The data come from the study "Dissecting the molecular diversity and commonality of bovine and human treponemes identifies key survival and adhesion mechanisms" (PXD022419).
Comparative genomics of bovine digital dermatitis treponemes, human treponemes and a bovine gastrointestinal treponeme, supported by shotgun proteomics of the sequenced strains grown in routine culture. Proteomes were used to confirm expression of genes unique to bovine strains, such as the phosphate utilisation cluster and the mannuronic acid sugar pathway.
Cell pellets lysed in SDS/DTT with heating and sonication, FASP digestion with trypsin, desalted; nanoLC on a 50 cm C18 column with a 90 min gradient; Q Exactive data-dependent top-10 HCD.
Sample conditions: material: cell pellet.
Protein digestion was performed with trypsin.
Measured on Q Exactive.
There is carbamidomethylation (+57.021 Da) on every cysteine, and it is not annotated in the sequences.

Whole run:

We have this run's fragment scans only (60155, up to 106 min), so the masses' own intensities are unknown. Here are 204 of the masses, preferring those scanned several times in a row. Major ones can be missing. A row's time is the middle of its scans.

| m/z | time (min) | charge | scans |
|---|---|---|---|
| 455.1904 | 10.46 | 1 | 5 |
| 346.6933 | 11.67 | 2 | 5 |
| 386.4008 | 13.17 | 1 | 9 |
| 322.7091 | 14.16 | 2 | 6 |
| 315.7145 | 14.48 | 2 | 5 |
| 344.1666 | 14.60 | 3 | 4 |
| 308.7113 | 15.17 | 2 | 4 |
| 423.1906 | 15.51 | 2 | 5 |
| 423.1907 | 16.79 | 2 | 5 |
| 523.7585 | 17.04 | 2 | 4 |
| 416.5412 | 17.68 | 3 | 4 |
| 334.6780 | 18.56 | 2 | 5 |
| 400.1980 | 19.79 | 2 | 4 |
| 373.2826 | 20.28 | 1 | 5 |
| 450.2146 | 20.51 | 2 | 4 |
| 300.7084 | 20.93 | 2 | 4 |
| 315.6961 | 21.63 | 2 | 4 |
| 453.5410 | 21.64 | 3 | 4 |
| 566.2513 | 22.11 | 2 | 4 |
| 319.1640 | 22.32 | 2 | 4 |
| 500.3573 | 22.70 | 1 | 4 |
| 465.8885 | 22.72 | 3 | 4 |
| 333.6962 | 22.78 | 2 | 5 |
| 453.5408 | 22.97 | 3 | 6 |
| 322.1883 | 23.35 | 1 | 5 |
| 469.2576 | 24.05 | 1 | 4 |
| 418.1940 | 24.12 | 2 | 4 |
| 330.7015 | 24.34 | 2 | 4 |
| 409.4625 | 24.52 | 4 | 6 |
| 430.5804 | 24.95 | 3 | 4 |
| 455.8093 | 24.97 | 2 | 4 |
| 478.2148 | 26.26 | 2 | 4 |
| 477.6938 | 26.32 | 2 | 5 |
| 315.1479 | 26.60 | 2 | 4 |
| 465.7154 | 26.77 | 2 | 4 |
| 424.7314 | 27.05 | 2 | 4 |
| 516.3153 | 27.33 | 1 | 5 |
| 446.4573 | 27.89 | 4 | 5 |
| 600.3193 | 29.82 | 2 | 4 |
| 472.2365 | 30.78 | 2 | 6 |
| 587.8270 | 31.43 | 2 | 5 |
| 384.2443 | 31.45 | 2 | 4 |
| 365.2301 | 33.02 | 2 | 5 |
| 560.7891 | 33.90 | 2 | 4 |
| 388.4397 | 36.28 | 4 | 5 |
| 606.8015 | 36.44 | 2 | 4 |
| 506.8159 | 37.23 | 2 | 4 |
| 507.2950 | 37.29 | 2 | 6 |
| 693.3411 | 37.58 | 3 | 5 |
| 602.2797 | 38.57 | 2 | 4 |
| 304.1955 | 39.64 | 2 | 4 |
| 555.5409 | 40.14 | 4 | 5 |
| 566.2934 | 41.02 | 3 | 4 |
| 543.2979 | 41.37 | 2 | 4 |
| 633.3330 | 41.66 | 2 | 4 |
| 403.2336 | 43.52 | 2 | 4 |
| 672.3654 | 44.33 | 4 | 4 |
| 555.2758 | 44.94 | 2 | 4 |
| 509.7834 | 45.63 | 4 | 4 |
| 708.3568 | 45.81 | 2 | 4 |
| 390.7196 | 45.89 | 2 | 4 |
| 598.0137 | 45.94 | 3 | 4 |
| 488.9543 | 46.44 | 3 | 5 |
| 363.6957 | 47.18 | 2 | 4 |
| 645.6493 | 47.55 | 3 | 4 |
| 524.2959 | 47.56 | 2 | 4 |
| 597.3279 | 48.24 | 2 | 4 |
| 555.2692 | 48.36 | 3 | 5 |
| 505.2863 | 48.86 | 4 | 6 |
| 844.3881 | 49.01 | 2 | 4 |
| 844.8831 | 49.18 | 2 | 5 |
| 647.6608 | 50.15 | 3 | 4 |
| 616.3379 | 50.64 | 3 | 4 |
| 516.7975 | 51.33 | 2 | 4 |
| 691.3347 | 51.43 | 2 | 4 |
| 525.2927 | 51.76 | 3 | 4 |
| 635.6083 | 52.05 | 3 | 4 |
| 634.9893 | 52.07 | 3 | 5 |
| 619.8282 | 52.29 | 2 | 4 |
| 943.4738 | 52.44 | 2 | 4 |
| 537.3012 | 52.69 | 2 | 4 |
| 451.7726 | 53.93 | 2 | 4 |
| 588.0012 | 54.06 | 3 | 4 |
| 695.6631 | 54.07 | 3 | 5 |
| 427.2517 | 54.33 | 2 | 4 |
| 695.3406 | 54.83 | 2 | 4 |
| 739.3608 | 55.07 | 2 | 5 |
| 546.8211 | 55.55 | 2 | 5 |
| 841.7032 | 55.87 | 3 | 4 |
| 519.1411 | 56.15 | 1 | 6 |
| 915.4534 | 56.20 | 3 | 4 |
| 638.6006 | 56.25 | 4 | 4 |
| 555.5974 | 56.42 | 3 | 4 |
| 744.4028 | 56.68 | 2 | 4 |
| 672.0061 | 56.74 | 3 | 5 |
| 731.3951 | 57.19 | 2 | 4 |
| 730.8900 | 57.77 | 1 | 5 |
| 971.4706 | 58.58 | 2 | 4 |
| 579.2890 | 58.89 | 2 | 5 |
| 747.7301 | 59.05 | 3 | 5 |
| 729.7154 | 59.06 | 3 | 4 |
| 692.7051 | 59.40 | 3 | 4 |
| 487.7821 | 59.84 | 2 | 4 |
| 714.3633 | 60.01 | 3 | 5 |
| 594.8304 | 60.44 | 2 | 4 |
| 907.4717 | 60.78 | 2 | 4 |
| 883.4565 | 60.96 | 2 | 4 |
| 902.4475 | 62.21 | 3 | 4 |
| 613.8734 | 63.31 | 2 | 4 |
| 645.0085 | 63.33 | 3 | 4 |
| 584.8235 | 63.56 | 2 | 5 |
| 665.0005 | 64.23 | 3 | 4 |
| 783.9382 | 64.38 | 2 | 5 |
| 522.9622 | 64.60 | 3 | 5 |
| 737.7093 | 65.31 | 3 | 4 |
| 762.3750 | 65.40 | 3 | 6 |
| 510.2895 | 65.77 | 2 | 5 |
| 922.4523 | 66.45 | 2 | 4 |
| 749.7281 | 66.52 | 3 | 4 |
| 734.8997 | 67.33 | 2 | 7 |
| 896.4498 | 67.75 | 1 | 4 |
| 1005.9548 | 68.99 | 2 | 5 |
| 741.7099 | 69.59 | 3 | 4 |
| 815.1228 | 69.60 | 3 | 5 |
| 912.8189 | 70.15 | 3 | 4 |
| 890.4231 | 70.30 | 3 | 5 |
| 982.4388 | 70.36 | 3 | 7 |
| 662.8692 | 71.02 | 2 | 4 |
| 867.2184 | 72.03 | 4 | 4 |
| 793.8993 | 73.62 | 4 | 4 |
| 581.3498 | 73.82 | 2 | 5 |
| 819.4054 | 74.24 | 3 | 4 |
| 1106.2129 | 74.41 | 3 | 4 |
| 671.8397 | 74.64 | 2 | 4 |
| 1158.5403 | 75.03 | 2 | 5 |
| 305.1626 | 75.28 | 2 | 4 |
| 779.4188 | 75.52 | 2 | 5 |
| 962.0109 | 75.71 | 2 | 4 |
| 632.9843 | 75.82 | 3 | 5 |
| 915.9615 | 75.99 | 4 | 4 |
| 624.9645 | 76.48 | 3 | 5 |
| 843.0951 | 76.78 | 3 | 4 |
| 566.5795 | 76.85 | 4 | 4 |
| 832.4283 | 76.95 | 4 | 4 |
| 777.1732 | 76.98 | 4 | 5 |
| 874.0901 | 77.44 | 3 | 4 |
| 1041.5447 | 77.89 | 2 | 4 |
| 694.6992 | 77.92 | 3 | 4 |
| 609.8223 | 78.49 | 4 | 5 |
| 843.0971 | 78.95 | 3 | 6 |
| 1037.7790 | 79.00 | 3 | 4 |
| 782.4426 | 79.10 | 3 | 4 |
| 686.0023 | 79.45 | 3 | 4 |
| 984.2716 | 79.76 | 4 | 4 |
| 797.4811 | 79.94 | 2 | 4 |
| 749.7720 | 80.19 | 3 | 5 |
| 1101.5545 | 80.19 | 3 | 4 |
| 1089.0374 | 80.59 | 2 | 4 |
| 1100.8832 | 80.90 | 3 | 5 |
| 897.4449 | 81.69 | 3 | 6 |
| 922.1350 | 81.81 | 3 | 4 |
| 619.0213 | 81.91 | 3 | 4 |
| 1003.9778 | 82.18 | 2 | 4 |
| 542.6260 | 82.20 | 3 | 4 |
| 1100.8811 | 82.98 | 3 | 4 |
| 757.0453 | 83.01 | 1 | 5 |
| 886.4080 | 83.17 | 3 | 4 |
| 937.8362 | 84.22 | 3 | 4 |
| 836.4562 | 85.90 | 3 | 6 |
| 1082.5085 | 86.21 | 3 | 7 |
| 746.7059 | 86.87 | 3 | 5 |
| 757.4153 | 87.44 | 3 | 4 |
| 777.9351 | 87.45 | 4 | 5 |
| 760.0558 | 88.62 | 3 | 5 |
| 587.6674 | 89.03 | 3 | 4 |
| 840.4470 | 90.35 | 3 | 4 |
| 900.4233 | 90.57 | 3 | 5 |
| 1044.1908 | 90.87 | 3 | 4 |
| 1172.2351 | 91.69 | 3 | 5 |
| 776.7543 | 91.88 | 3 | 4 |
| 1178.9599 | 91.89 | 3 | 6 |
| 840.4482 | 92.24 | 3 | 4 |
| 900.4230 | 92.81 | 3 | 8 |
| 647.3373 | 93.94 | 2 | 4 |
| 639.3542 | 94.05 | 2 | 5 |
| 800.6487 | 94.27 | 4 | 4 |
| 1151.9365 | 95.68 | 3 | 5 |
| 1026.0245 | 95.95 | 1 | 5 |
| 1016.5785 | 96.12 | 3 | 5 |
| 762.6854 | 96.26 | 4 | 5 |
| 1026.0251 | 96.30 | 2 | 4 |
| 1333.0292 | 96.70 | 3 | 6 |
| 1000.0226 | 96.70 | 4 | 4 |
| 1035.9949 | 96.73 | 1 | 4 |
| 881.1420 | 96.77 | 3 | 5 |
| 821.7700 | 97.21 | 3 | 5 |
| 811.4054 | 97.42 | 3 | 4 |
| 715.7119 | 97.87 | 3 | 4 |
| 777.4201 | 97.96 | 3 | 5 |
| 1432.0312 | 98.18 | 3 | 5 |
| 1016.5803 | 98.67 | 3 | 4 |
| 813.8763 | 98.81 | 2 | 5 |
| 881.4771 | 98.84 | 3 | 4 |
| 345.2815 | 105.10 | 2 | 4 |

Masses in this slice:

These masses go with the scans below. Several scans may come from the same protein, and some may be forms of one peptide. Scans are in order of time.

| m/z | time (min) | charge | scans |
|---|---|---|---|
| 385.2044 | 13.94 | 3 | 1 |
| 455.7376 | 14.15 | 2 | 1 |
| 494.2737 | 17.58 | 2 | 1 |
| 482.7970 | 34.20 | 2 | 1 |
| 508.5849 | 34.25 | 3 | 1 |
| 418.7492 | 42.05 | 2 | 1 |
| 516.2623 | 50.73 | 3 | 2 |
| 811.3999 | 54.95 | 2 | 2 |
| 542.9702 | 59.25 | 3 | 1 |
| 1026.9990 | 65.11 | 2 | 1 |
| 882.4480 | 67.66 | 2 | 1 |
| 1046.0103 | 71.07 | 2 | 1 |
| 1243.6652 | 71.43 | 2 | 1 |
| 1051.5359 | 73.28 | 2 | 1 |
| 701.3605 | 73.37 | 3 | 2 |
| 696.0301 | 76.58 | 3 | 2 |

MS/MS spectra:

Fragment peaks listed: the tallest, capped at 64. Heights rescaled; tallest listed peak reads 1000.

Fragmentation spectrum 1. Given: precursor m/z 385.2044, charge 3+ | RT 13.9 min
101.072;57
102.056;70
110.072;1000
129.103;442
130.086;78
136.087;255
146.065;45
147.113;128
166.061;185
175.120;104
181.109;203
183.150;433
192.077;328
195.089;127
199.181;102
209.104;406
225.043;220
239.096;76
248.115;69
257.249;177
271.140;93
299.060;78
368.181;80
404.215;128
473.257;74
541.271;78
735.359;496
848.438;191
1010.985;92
Annotation:
  102.056 imm. E
  110.072 imm. H
  175.120 y1
  181.109 a2
  209.104 b2
  368.181 y6 2+
  473.257 y8 2+
  735.359 y6
  848.438 y7
Candidates:
* AHPLSEEKSR (prob. 90%)
From: Uncharacterized protein (FUT82_10420, A0A0B7GTD6, Treponema phagedenis)

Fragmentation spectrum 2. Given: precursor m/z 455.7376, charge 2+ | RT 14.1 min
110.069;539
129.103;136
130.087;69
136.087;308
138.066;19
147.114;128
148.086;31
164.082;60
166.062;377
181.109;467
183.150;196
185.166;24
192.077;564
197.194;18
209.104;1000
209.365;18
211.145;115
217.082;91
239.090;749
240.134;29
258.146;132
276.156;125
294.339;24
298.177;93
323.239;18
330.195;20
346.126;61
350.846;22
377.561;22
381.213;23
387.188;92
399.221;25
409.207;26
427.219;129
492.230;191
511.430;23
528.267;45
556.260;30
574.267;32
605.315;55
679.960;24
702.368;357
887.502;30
Relative to scan 1, this peptide measures about 243.13 Da lighter. Shared peaks include scan 1's b2. Shifted by that mass: that scan's y6 to 492.230 (y4 here), y7 to 605.315 (y5 here).
Annotation:
  110.069 imm. H
  129.103 y1-H2O
  130.087 y1-NH3
  147.114 y1
  181.109 a2
  183.150 int(PL-CO)
  209.104 b2
  211.145 int(PL)
  217.082 int(SE)
  258.146 y2-H2O
  276.156 y2
  298.177 int(PLS)
  346.126 int(SEE)
  387.188 y3-H2O
  427.219 int(PLSE)
  492.230 y4
  556.260 int(PLSEE)
  605.315 y5
  702.368 y6
Candidates:
* AHPLSEEK (prob. 99%)
From: Uncharacterized protein (FUT82_10420, A0A0B7GTD6, Treponema phagedenis)

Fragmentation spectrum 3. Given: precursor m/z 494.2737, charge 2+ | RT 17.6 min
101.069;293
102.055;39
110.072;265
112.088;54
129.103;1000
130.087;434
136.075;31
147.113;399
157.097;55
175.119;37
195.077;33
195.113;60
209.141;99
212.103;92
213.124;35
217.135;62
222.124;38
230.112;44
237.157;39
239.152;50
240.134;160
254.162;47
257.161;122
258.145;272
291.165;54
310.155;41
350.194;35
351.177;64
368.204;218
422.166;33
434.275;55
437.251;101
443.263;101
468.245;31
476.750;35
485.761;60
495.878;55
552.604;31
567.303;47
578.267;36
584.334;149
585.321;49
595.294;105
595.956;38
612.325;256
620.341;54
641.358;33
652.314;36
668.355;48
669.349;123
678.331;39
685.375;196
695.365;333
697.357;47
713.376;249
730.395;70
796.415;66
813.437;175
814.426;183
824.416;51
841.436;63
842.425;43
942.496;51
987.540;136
Annotation:
  112.088 imm. R-NH3
  129.103 y1-H2O
  130.087 y1-NH3
  147.113 y1
  195.077 b2-NH3
  212.103 b2
  257.161 y2-H2O
  258.145 y2-NH3
  350.194 b3-H2O
  351.177 b3-NH3
  368.204 b3
  437.251 y7 2+
  485.761 parent-NH3 2+
  584.334 a5
  595.294 b5-NH3
  612.325 b5
  620.341 y5
  685.375 a6
  695.365 b6-H2O
  713.376 b6
  813.437 a7
  841.436 b7
  987.540 parent
Candidates:
* NPRPFTQK (prob. 99%)
From: V-type ATP synthase alpha chain (atpA, A0A0B7GUZ0, Treponema phagedenis)

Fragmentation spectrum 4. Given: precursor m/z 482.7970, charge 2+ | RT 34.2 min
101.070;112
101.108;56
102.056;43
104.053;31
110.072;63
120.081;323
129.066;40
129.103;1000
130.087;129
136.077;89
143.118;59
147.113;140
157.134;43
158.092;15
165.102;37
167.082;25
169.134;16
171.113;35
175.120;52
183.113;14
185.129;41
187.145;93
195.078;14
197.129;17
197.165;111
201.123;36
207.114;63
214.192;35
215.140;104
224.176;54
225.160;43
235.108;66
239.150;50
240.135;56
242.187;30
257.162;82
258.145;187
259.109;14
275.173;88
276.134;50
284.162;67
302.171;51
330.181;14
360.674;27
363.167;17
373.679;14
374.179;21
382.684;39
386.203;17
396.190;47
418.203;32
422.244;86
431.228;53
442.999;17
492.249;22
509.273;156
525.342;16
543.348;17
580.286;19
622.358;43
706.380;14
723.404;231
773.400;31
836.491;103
Annotation:
  101.070 imm. Q
  101.108 a1
  120.081 imm. F
  129.103 y1-H2O
  130.087 y1-NH3
  147.113 y1
  214.192 a2
  224.176 b2-H2O
  225.160 b2-NH3
  242.187 b2
  257.162 y2-H2O
  258.145 y2-NH3
  275.173 y2
  284.162 int(TLS-H2O)
  302.171 int(TLS)
  363.167 int(SFQ)
  422.244 y3
  492.249 y4-NH3
  509.273 y4
  525.342 b5-H2O
  543.348 b5
  622.358 y5
  706.380 y6-NH3
  723.404 y6
  836.491 y7
Candidates:
* KLTLSFQK (prob. 99%)
From: Uncharacterized protein (FUT82_10420, A0A0B7GTD6, Treponema phagedenis)

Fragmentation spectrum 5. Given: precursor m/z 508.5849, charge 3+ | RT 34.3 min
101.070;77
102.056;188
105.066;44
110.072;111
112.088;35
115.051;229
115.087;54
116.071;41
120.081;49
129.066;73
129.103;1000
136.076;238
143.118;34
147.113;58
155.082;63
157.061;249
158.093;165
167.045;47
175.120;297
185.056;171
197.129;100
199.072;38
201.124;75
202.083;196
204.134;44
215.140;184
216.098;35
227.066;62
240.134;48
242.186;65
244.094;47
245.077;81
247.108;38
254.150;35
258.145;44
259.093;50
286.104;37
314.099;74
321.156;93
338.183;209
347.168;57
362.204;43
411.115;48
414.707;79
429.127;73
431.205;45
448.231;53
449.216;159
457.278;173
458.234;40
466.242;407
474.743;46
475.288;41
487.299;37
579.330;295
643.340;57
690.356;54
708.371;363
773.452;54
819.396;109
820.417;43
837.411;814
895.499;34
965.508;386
Annotation:
  101.070 imm. Q
  102.056 imm. E
  112.088 imm. R-NH3
  136.076 imm. Y
  158.093 y1-NH3
  175.120 y1
  185.056 b2-NH3
  202.083 b2
  216.098 int(NE-CO)
  227.066 int(ED-H2O)
  240.134 int(KE-H2O)
  242.186 int(LK)
  244.094 int(NE)
  245.077 int(ED)
  258.145 int(KE)
  259.093 int(EE)
  314.099 b3-NH3
  321.156 y2-NH3
  338.183 y2
  429.127 b4-NH3
  448.231 y3-H2O
  449.216 y3-NH3
  466.242 y3
  474.743 y7-NH3 2+
  579.330 y4
  690.356 y5-H2O
  708.371 y5
  819.396 y6-H2O
  837.411 y6
  965.508 y7
Candidates:
* SNEDLKEEIQYR (prob. 99%)
From: Uncharacterized protein (FUT82_10420, A0A0B7GTD6, Treponema phagedenis)

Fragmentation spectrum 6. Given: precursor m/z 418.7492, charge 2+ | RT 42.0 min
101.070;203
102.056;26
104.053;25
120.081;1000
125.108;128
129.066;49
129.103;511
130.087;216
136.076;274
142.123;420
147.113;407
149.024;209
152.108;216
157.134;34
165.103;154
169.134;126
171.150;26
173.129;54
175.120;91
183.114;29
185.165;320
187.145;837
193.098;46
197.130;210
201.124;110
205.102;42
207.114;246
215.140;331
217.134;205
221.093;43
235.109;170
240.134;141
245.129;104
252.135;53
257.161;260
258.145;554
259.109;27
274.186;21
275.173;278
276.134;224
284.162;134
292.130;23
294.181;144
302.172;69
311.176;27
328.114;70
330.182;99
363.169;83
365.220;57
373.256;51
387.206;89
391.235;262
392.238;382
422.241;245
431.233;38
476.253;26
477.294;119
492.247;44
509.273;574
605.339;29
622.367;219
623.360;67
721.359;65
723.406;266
Compared with scan 4, the neutral mass is about 128.10 Da lighter. Recurring here: scan 4's y1, y2, y3, y4 and y6.
Annotation:
  101.070 imm. Q
  120.081 imm. F
  129.103 y1-H2O
  130.087 y1-NH3
  147.113 y1
  173.129 int(LS-CO)
  183.114 int(LS-H2O)
  187.145 a2
  197.130 b2-H2O
  201.124 int(LS)
  207.114 int(SF-CO)
  215.140 b2
  235.109 int(SF)
  257.161 y2-H2O
  258.145 y2-NH3
  275.173 y2
  276.134 int(FQ)
  284.162 int(TLS-H2O)
  302.172 int(TLS)
  363.169 int(SFQ)
  422.241 y3
  476.253 int(LSFQ)
  492.247 y4-NH3
  509.273 y4
  723.406 y6
Candidates:
* LTLSFQK (prob. 99%)
From: Uncharacterized protein (FUT82_10420, A0A0B7GTD6, Treponema phagedenis)

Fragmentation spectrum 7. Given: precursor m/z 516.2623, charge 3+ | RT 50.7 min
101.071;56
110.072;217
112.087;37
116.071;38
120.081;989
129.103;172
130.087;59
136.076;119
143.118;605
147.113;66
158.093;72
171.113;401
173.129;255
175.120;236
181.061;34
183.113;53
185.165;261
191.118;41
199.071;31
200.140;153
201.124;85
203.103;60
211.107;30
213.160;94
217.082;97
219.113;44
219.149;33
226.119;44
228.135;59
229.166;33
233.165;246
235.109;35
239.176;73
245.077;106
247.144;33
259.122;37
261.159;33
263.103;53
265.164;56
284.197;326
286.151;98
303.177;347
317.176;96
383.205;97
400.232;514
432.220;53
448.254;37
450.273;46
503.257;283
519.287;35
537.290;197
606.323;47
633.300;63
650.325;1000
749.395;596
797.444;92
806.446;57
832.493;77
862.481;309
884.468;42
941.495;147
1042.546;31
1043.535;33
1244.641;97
Annotation:
  110.072 imm. H
  112.087 imm. R-NH3
  120.081 imm. F
  158.093 y1-NH3
  175.120 y1
  226.119 int(PGA)
  233.165 a2
  261.159 b2
  286.151 y3-NH3
  303.177 y3
  317.176 y6-NH3 2+
  383.205 y4-NH3
  400.232 y4
  537.290 y5
  797.444 y7
  884.468 y8
  941.495 y9
  1042.546 y10
Candidates:
* LFDETGSFLHPGAR (prob. 99%)
From: V-type ATP synthase alpha chain (atpA, A0A0B7GUZ0, Treponema phagedenis)
Probable co-eluting peptide: GILVFAEQR, 2+, precursor 516.80. Ions: b2 171.113, b3 284.197, y3 432.220, y4 503.257, y5 650.325, y6 749.395, y7 862.481

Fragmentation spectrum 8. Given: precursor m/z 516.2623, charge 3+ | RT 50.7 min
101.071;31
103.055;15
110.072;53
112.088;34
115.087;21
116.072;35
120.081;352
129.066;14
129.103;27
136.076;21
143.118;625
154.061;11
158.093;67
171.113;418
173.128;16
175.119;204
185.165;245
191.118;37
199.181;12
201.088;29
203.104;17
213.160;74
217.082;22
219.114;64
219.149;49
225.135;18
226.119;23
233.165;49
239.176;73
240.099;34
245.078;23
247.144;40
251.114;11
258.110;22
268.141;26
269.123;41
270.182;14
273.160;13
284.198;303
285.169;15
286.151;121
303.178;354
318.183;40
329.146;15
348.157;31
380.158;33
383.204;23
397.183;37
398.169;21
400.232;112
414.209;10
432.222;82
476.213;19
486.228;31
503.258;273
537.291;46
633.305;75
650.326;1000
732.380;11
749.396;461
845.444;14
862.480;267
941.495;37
The same precursor as scan 7 and at about the same time. The peaks in common include scan 7's y1, y3, y4, y5 and y9.
Annotation:
  110.072 imm. H
  112.088 imm. R-NH3
  120.081 imm. F
  158.093 y1-NH3
  175.119 y1
  226.119 int(PGA)
  233.165 a2
  285.169 y3-H2O
  286.151 y3-NH3
  303.178 y3
  383.204 y4-NH3
  400.232 y4
  537.291 y5
  941.495 y9
Candidates:
* LFDETGSFLHPGAR (prob. 90%)
From: V-type ATP synthase alpha chain (atpA, A0A0B7GUZ0, Treponema phagedenis)
Probable co-eluting peptide: GILVFAEQR, 2+, precursor 516.80. Ions: b2 171.113, b3 284.198, y3 432.222, y4 503.258, y5 650.326, y6 749.396, y7 862.480

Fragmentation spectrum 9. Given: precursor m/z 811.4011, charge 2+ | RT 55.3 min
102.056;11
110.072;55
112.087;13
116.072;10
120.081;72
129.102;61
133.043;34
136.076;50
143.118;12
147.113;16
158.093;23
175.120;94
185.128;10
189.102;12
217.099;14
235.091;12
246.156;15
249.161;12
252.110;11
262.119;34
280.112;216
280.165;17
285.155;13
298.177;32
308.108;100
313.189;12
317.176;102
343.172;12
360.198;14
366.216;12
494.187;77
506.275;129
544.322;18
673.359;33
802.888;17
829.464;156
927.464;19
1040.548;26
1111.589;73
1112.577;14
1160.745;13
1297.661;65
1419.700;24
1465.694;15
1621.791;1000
Annotation:
  102.056 imm. E
  112.087 imm. R-NH3
  120.081 imm. F
  133.043 a1
  158.093 y1-NH3
  175.120 y1
  246.156 y2
  280.112 a2
  308.108 b2
  343.172 y3-NH3
  360.198 y3
  494.187 b3
  544.322 y5
  673.359 y6
  802.888 parent-NH3 2+
  829.464 y7
  927.464 y8-NH3
  1040.548 y9-NH3
  1111.589 y10-NH3
  1297.661 y11-NH3
  1621.791 parent
Candidates:
* CFWALDRELANAR (prob. 99%)
From: V-type ATP synthase alpha chain (atpA, A0A0B7GUZ0, Treponema phagedenis)

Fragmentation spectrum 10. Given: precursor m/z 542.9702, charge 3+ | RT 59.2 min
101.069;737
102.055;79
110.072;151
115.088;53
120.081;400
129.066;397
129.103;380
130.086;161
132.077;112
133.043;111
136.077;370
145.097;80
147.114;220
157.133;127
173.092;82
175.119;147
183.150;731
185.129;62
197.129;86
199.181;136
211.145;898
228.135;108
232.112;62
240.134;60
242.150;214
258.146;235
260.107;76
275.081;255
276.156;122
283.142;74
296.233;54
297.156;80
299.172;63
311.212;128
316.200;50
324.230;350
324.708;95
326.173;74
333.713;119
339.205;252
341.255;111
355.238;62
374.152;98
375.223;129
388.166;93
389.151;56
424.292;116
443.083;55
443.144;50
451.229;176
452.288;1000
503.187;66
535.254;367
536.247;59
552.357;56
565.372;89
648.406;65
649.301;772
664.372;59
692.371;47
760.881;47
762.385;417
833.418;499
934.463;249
Annotation:
  101.069 a2
  102.055 imm. E
  129.066 b2
  129.103 y1-H2O
  130.086 y1-NH3
  133.043 imm. C(cam)
  145.097 int(TA-CO)
  147.114 y1
  157.133 int(AL-CO)
  173.092 int(TA)
  183.150 int(PL-CO)
  185.129 int(AL)
  211.145 int(PL)
  228.135 int(LN)
  232.112 int(CV-CO)
  242.150 int(IQ)
  258.146 y2-H2O
  260.107 int(CV)
  275.081 int(NC)
  276.156 y2
  299.172 int(ALN)
  324.230 int(PLI)
  339.205 b4
  374.152 int(NCV)
  375.223 y3
  388.166 int(LNC)
  389.151 int(CVE)
  424.292 a5
  452.288 b5
  535.254 y4
  565.372 int(PLIQI)
  649.301 y5
  762.385 y6
  833.418 y7
  934.463 y8
Candidates:
* GAPLIQITALNCVEK (prob. 99%)
From: V-type ATP synthase alpha chain (atpA, A0A0B7GUZ0, Treponema phagedenis)

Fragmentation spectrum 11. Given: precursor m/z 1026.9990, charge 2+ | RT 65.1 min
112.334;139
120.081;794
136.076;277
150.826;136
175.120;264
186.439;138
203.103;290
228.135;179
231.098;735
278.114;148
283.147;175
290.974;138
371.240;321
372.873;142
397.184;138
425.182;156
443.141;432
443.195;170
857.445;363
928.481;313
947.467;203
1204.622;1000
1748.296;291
Annotation:
  120.081 imm. F
  136.076 imm. Y
  175.120 y1
  203.103 a2
  228.135 int(NI)
  231.098 b2
  371.240 y3
  857.445 y6
  928.481 y7
  1204.622 y9
Candidates:
* TEFDENIYLAHYWPVR (prob. 90%)
From: V-type ATP synthase alpha chain (atpA, A0A0B7GUZ0, Treponema phagedenis)

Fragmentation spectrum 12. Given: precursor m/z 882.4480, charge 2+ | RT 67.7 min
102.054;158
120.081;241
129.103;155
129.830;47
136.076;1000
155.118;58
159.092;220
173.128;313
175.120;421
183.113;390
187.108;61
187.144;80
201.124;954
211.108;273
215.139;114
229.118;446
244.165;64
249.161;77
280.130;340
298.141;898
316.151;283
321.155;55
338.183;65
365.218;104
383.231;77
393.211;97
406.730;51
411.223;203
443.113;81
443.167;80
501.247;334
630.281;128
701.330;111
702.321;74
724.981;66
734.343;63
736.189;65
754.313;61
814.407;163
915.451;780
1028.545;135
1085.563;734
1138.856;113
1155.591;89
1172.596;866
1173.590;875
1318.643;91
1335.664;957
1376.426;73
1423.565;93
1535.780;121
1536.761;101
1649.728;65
Annotation:
  102.054 a1
  136.076 imm. Y
  175.120 y1
  187.108 int(VS)
  187.144 int(IT-CO)
  201.124 a2
  211.108 b2-H2O
  215.139 int(IT)
  229.118 b2
  298.141 b3-H2O
  316.151 b3
  321.155 y2-NH3
  338.183 y2
  411.223 b4-H2O
  501.247 y3
  630.281 y4
  701.330 y5
  814.407 y6
  915.451 y7
  1028.545 y8
  1085.563 y9
  1172.596 y10
  1173.590 y10 isotope
  1318.643 y11-NH3
  1335.664 y11
  1535.780 y13
Candidates:
* EVSLYSGITLAEYYR (prob. 99%)
From: V-type ATP synthase alpha chain (atpA, A0A0B7GUZ0, Treponema phagedenis)

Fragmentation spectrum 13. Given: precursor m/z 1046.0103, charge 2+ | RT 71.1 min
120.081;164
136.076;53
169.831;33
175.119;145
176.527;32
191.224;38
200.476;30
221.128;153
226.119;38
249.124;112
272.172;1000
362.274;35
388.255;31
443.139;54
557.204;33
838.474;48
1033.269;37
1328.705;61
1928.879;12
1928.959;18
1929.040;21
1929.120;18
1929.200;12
Annotation:
  120.081 imm. F
  175.119 y1
  226.119 int(PQ)
  272.172 y2
  838.474 y7
  1328.705 y11
Candidates:
* GNEM[Oxidation]TDVLTEFPQLIDPR (prob. 60%)
* something unlisted (prob. 40%)
From: V-type ATP synthase alpha chain (atpA, A0A0B7GUZ0, Treponema phagedenis), if the peptide is right

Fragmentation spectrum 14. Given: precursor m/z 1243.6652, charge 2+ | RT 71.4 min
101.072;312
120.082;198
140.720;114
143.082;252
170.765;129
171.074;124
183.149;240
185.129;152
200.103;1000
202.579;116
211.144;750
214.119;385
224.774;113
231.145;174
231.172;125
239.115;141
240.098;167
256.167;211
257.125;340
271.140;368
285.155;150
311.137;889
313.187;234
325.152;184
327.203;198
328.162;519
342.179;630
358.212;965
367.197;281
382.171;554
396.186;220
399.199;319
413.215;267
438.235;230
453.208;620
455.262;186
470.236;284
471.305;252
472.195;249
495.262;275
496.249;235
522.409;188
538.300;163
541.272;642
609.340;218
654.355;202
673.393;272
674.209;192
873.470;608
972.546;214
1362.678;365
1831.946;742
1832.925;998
Annotation:
  101.072 imm. Q
  120.082 imm. F
  143.082 b2
  214.119 b3
  271.140 int(AAQ)
  313.187 int(QAL)
  325.152 b4-NH3
  328.162 int(AQQ)
  342.179 b4
  358.212 int(PLF)
  399.199 int(AAQQ)
  453.208 b5-NH3
  470.236 b5
  541.272 b6
  654.355 b7
  673.393 y6
  873.470 y8
  972.546 y9
  1362.678 y13
Candidates:
* AAAQQALPLFISTDSVAEVQEAVK (prob. 90%)
From: Uncharacterized protein (FUT82_10420, A0A0B7GTD6, Treponema phagedenis)

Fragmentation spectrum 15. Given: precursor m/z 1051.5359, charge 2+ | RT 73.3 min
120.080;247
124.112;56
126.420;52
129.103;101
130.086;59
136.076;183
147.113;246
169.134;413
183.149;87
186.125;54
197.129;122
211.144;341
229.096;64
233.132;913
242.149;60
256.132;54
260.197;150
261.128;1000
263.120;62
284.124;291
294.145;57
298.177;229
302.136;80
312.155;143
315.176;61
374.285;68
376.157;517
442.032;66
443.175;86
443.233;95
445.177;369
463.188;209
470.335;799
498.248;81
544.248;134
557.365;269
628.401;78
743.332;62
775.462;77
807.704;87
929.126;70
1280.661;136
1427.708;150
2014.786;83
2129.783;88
Annotation:
  120.080 imm. F
  129.103 y1-H2O
  130.086 y1-NH3
  136.076 imm. Y
  147.113 y1
  183.149 int(PL-CO)
  197.129 b2-CH4SO
  211.144 int(PL)
  229.096 int(NN)
  233.132 a2
  256.132 int(ASP)
  260.197 y2
  261.128 b2
  284.124 int(DSV-H2O)
  298.177 int(SPL)
  302.136 int(DSV)
  312.155 b3-CH4SO
  376.157 b3
  445.177 b4-H2O
  463.188 b4
  470.335 y4
  544.248 b5-H2O
  557.365 y5
  628.401 y6
  775.462 y7
  1280.661 y11
  1427.708 y12
Candidates:
* M[Oxidation]LDSVIFNNNYFASPLIK (prob. 99%)
From: Uncharacterized protein (FUT82_10420, A0A0B7GTD6, Treponema phagedenis)

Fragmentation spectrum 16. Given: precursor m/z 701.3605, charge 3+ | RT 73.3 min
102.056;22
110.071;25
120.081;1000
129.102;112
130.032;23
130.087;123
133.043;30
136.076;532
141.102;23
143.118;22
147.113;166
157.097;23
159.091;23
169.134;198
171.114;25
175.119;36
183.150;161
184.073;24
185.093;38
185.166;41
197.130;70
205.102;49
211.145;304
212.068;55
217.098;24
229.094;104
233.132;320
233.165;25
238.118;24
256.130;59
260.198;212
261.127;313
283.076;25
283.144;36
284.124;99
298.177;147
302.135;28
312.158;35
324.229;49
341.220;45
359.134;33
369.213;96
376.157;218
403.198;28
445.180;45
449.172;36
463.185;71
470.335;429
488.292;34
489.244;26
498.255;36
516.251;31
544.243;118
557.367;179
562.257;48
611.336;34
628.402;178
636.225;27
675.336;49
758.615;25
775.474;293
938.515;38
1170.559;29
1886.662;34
The same neutral mass as scan 15, at another charge and at about the same time. The peaks in common include scan 15's b3, b4, y1, y2, y4, y5, y6 and y7.
Annotation:
  120.081 imm. F
  129.102 y1-H2O
  130.087 y1-NH3
  136.076 imm. Y
  147.113 y1
  157.097 int(SP-CO)
  183.150 int(PL-CO)
  185.093 int(SP)
  197.130 b2-CH4SO
  211.145 int(PL)
  229.094 int(NN)
  233.132 a2
  238.118 int(ASP-H2O)
  256.130 int(ASP)
  260.198 y2
  261.127 b2
  284.124 int(DSV-H2O)
  298.177 int(SPL)
  302.135 int(DSV)
  312.158 b3-CH4SO
  324.229 int(PLI)
  369.213 int(ASPL)
  376.157 b3
  403.198 int(FASP)
  445.180 b4-H2O
  463.185 b4
  470.335 y4
  489.244 int(IFNN)
  498.255 b5-CH4SO
  544.243 b5-H2O
  557.367 y5
  562.257 b5
  628.402 y6
  675.336 b6
  775.474 y7
Candidates:
* M[Oxidation]LDSVIFNNNYFASPLIK (prob. 99%)
From: Uncharacterized protein (FUT82_10420, A0A0B7GTD6, Treponema phagedenis)

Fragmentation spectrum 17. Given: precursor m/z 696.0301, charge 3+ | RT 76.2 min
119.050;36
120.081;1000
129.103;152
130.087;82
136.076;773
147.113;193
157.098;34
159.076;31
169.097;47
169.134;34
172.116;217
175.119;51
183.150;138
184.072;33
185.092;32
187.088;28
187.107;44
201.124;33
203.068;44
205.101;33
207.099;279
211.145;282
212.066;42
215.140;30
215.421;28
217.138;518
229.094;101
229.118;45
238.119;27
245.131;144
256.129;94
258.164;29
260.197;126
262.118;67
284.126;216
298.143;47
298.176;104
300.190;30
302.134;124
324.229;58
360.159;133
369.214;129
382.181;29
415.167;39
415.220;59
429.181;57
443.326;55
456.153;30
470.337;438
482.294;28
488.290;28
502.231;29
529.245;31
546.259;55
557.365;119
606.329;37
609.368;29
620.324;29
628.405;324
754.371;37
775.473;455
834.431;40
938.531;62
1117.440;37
Relative to scan 15, the neutral mass is about 15.99 Da lighter. Recurring here: scan 15's y1, y2, y4, y5, y6 and y7. Shifted by that mass: that scan's b2 to 245.131, b3 to 360.159.
Annotation:
  120.081 imm. F
  129.103 y1-H2O
  130.087 y1-NH3
  136.076 imm. Y
  147.113 y1
  157.098 int(SP-CO)
  159.076 int(AS)
  169.097 int(SV-H2O)
  183.150 int(PL-CO)
  185.092 int(SP)
  187.107 int(SV)
  201.124 int(LD-CO)
  203.068 int(DS)
  211.145 int(PL)
  217.138 a2
  229.094 int(NN)
  229.118 int(LD)
  238.119 int(ASP-H2O)
  245.131 b2
  256.129 int(ASP)
  260.197 y2
  262.118 int(FN)
  284.126 int(DSV-H2O)
  298.176 int(SPL)
  300.190 int(SVI)
  302.134 int(DSV)
  324.229 int(PLI)
  360.159 b3
  369.214 int(ASPL)
  415.220 int(LDSV)
  429.181 b4-H2O
  470.337 y4
  546.259 b5
  557.365 y5
  628.405 y6
  775.473 y7
  938.531 y8
Candidates:
* MLDSVIFNNNYFASPLIK (prob. 99%)
From: Uncharacterized protein (FUT82_10420, A0A0B7GTD6, Treponema phagedenis)

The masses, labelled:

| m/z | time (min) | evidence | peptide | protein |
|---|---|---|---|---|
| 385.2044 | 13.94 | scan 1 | AHPLSEEKSR | Uncharacterized protein (A0A0B7GTD6) |
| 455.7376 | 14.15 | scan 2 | AHPLSEEK | Uncharacterized protein (A0A0B7GTD6) |
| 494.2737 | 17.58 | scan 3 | NPRPFTQK | atpA |
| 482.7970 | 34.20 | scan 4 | KLTLSFQK | Uncharacterized protein (A0A0B7GTD6) |
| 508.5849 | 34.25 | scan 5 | SNEDLKEEIQYR | Uncharacterized protein (A0A0B7GTD6) |
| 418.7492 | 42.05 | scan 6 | LTLSFQK | Uncharacterized protein (A0A0B7GTD6) |
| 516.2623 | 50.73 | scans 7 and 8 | LFDETGSFLHPGAR | atpA |
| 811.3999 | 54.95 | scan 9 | CFWALDRELANAR | atpA |
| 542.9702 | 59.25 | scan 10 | GAPLIQITALNCVEK | atpA |
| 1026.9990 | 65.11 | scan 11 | TEFDENIYLAHYWPVR | atpA |
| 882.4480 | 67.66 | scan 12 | EVSLYSGITLAEYYR | atpA |
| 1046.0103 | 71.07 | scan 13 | GNEM[Oxidation]TDVLTEFPQLIDPR (uncertain) | atpA, if the peptide is right |
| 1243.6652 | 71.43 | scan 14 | AAAQQALPLFISTDSVAEVQEAVK | Uncharacterized protein (A0A0B7GTD6) |
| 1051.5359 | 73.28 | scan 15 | M[Oxidation]LDSVIFNNNYFASPLIK | Uncharacterized protein (A0A0B7GTD6) |
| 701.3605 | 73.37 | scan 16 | M[Oxidation]LDSVIFNNNYFASPLIK | Uncharacterized protein (A0A0B7GTD6) |
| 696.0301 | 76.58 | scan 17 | MLDSVIFNNNYFASPLIK | Uncharacterized protein (A0A0B7GTD6) |

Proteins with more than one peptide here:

- Scans 1, 2, 4, 5, 6, 14, 15, 16 and 17: 7 peptides of Uncharacterized protein (FUT82_10420, A0A0B7GTD6, Treponema phagedenis). These scans cover residues 1-42, 71-78, 92-103 and 171-180 of its 193 residues.
- Scans 3, 7, 8, 9, 10, 11 and 12: 6 peptides of V-type ATP synthase alpha chain (atpA, A0A0B7GUZ0, Treponema phagedenis). These scans cover residues 97-110, 187-210, 312-326, 417-429 and 544-558 of its 597 residues. Scan 13 may belong here too.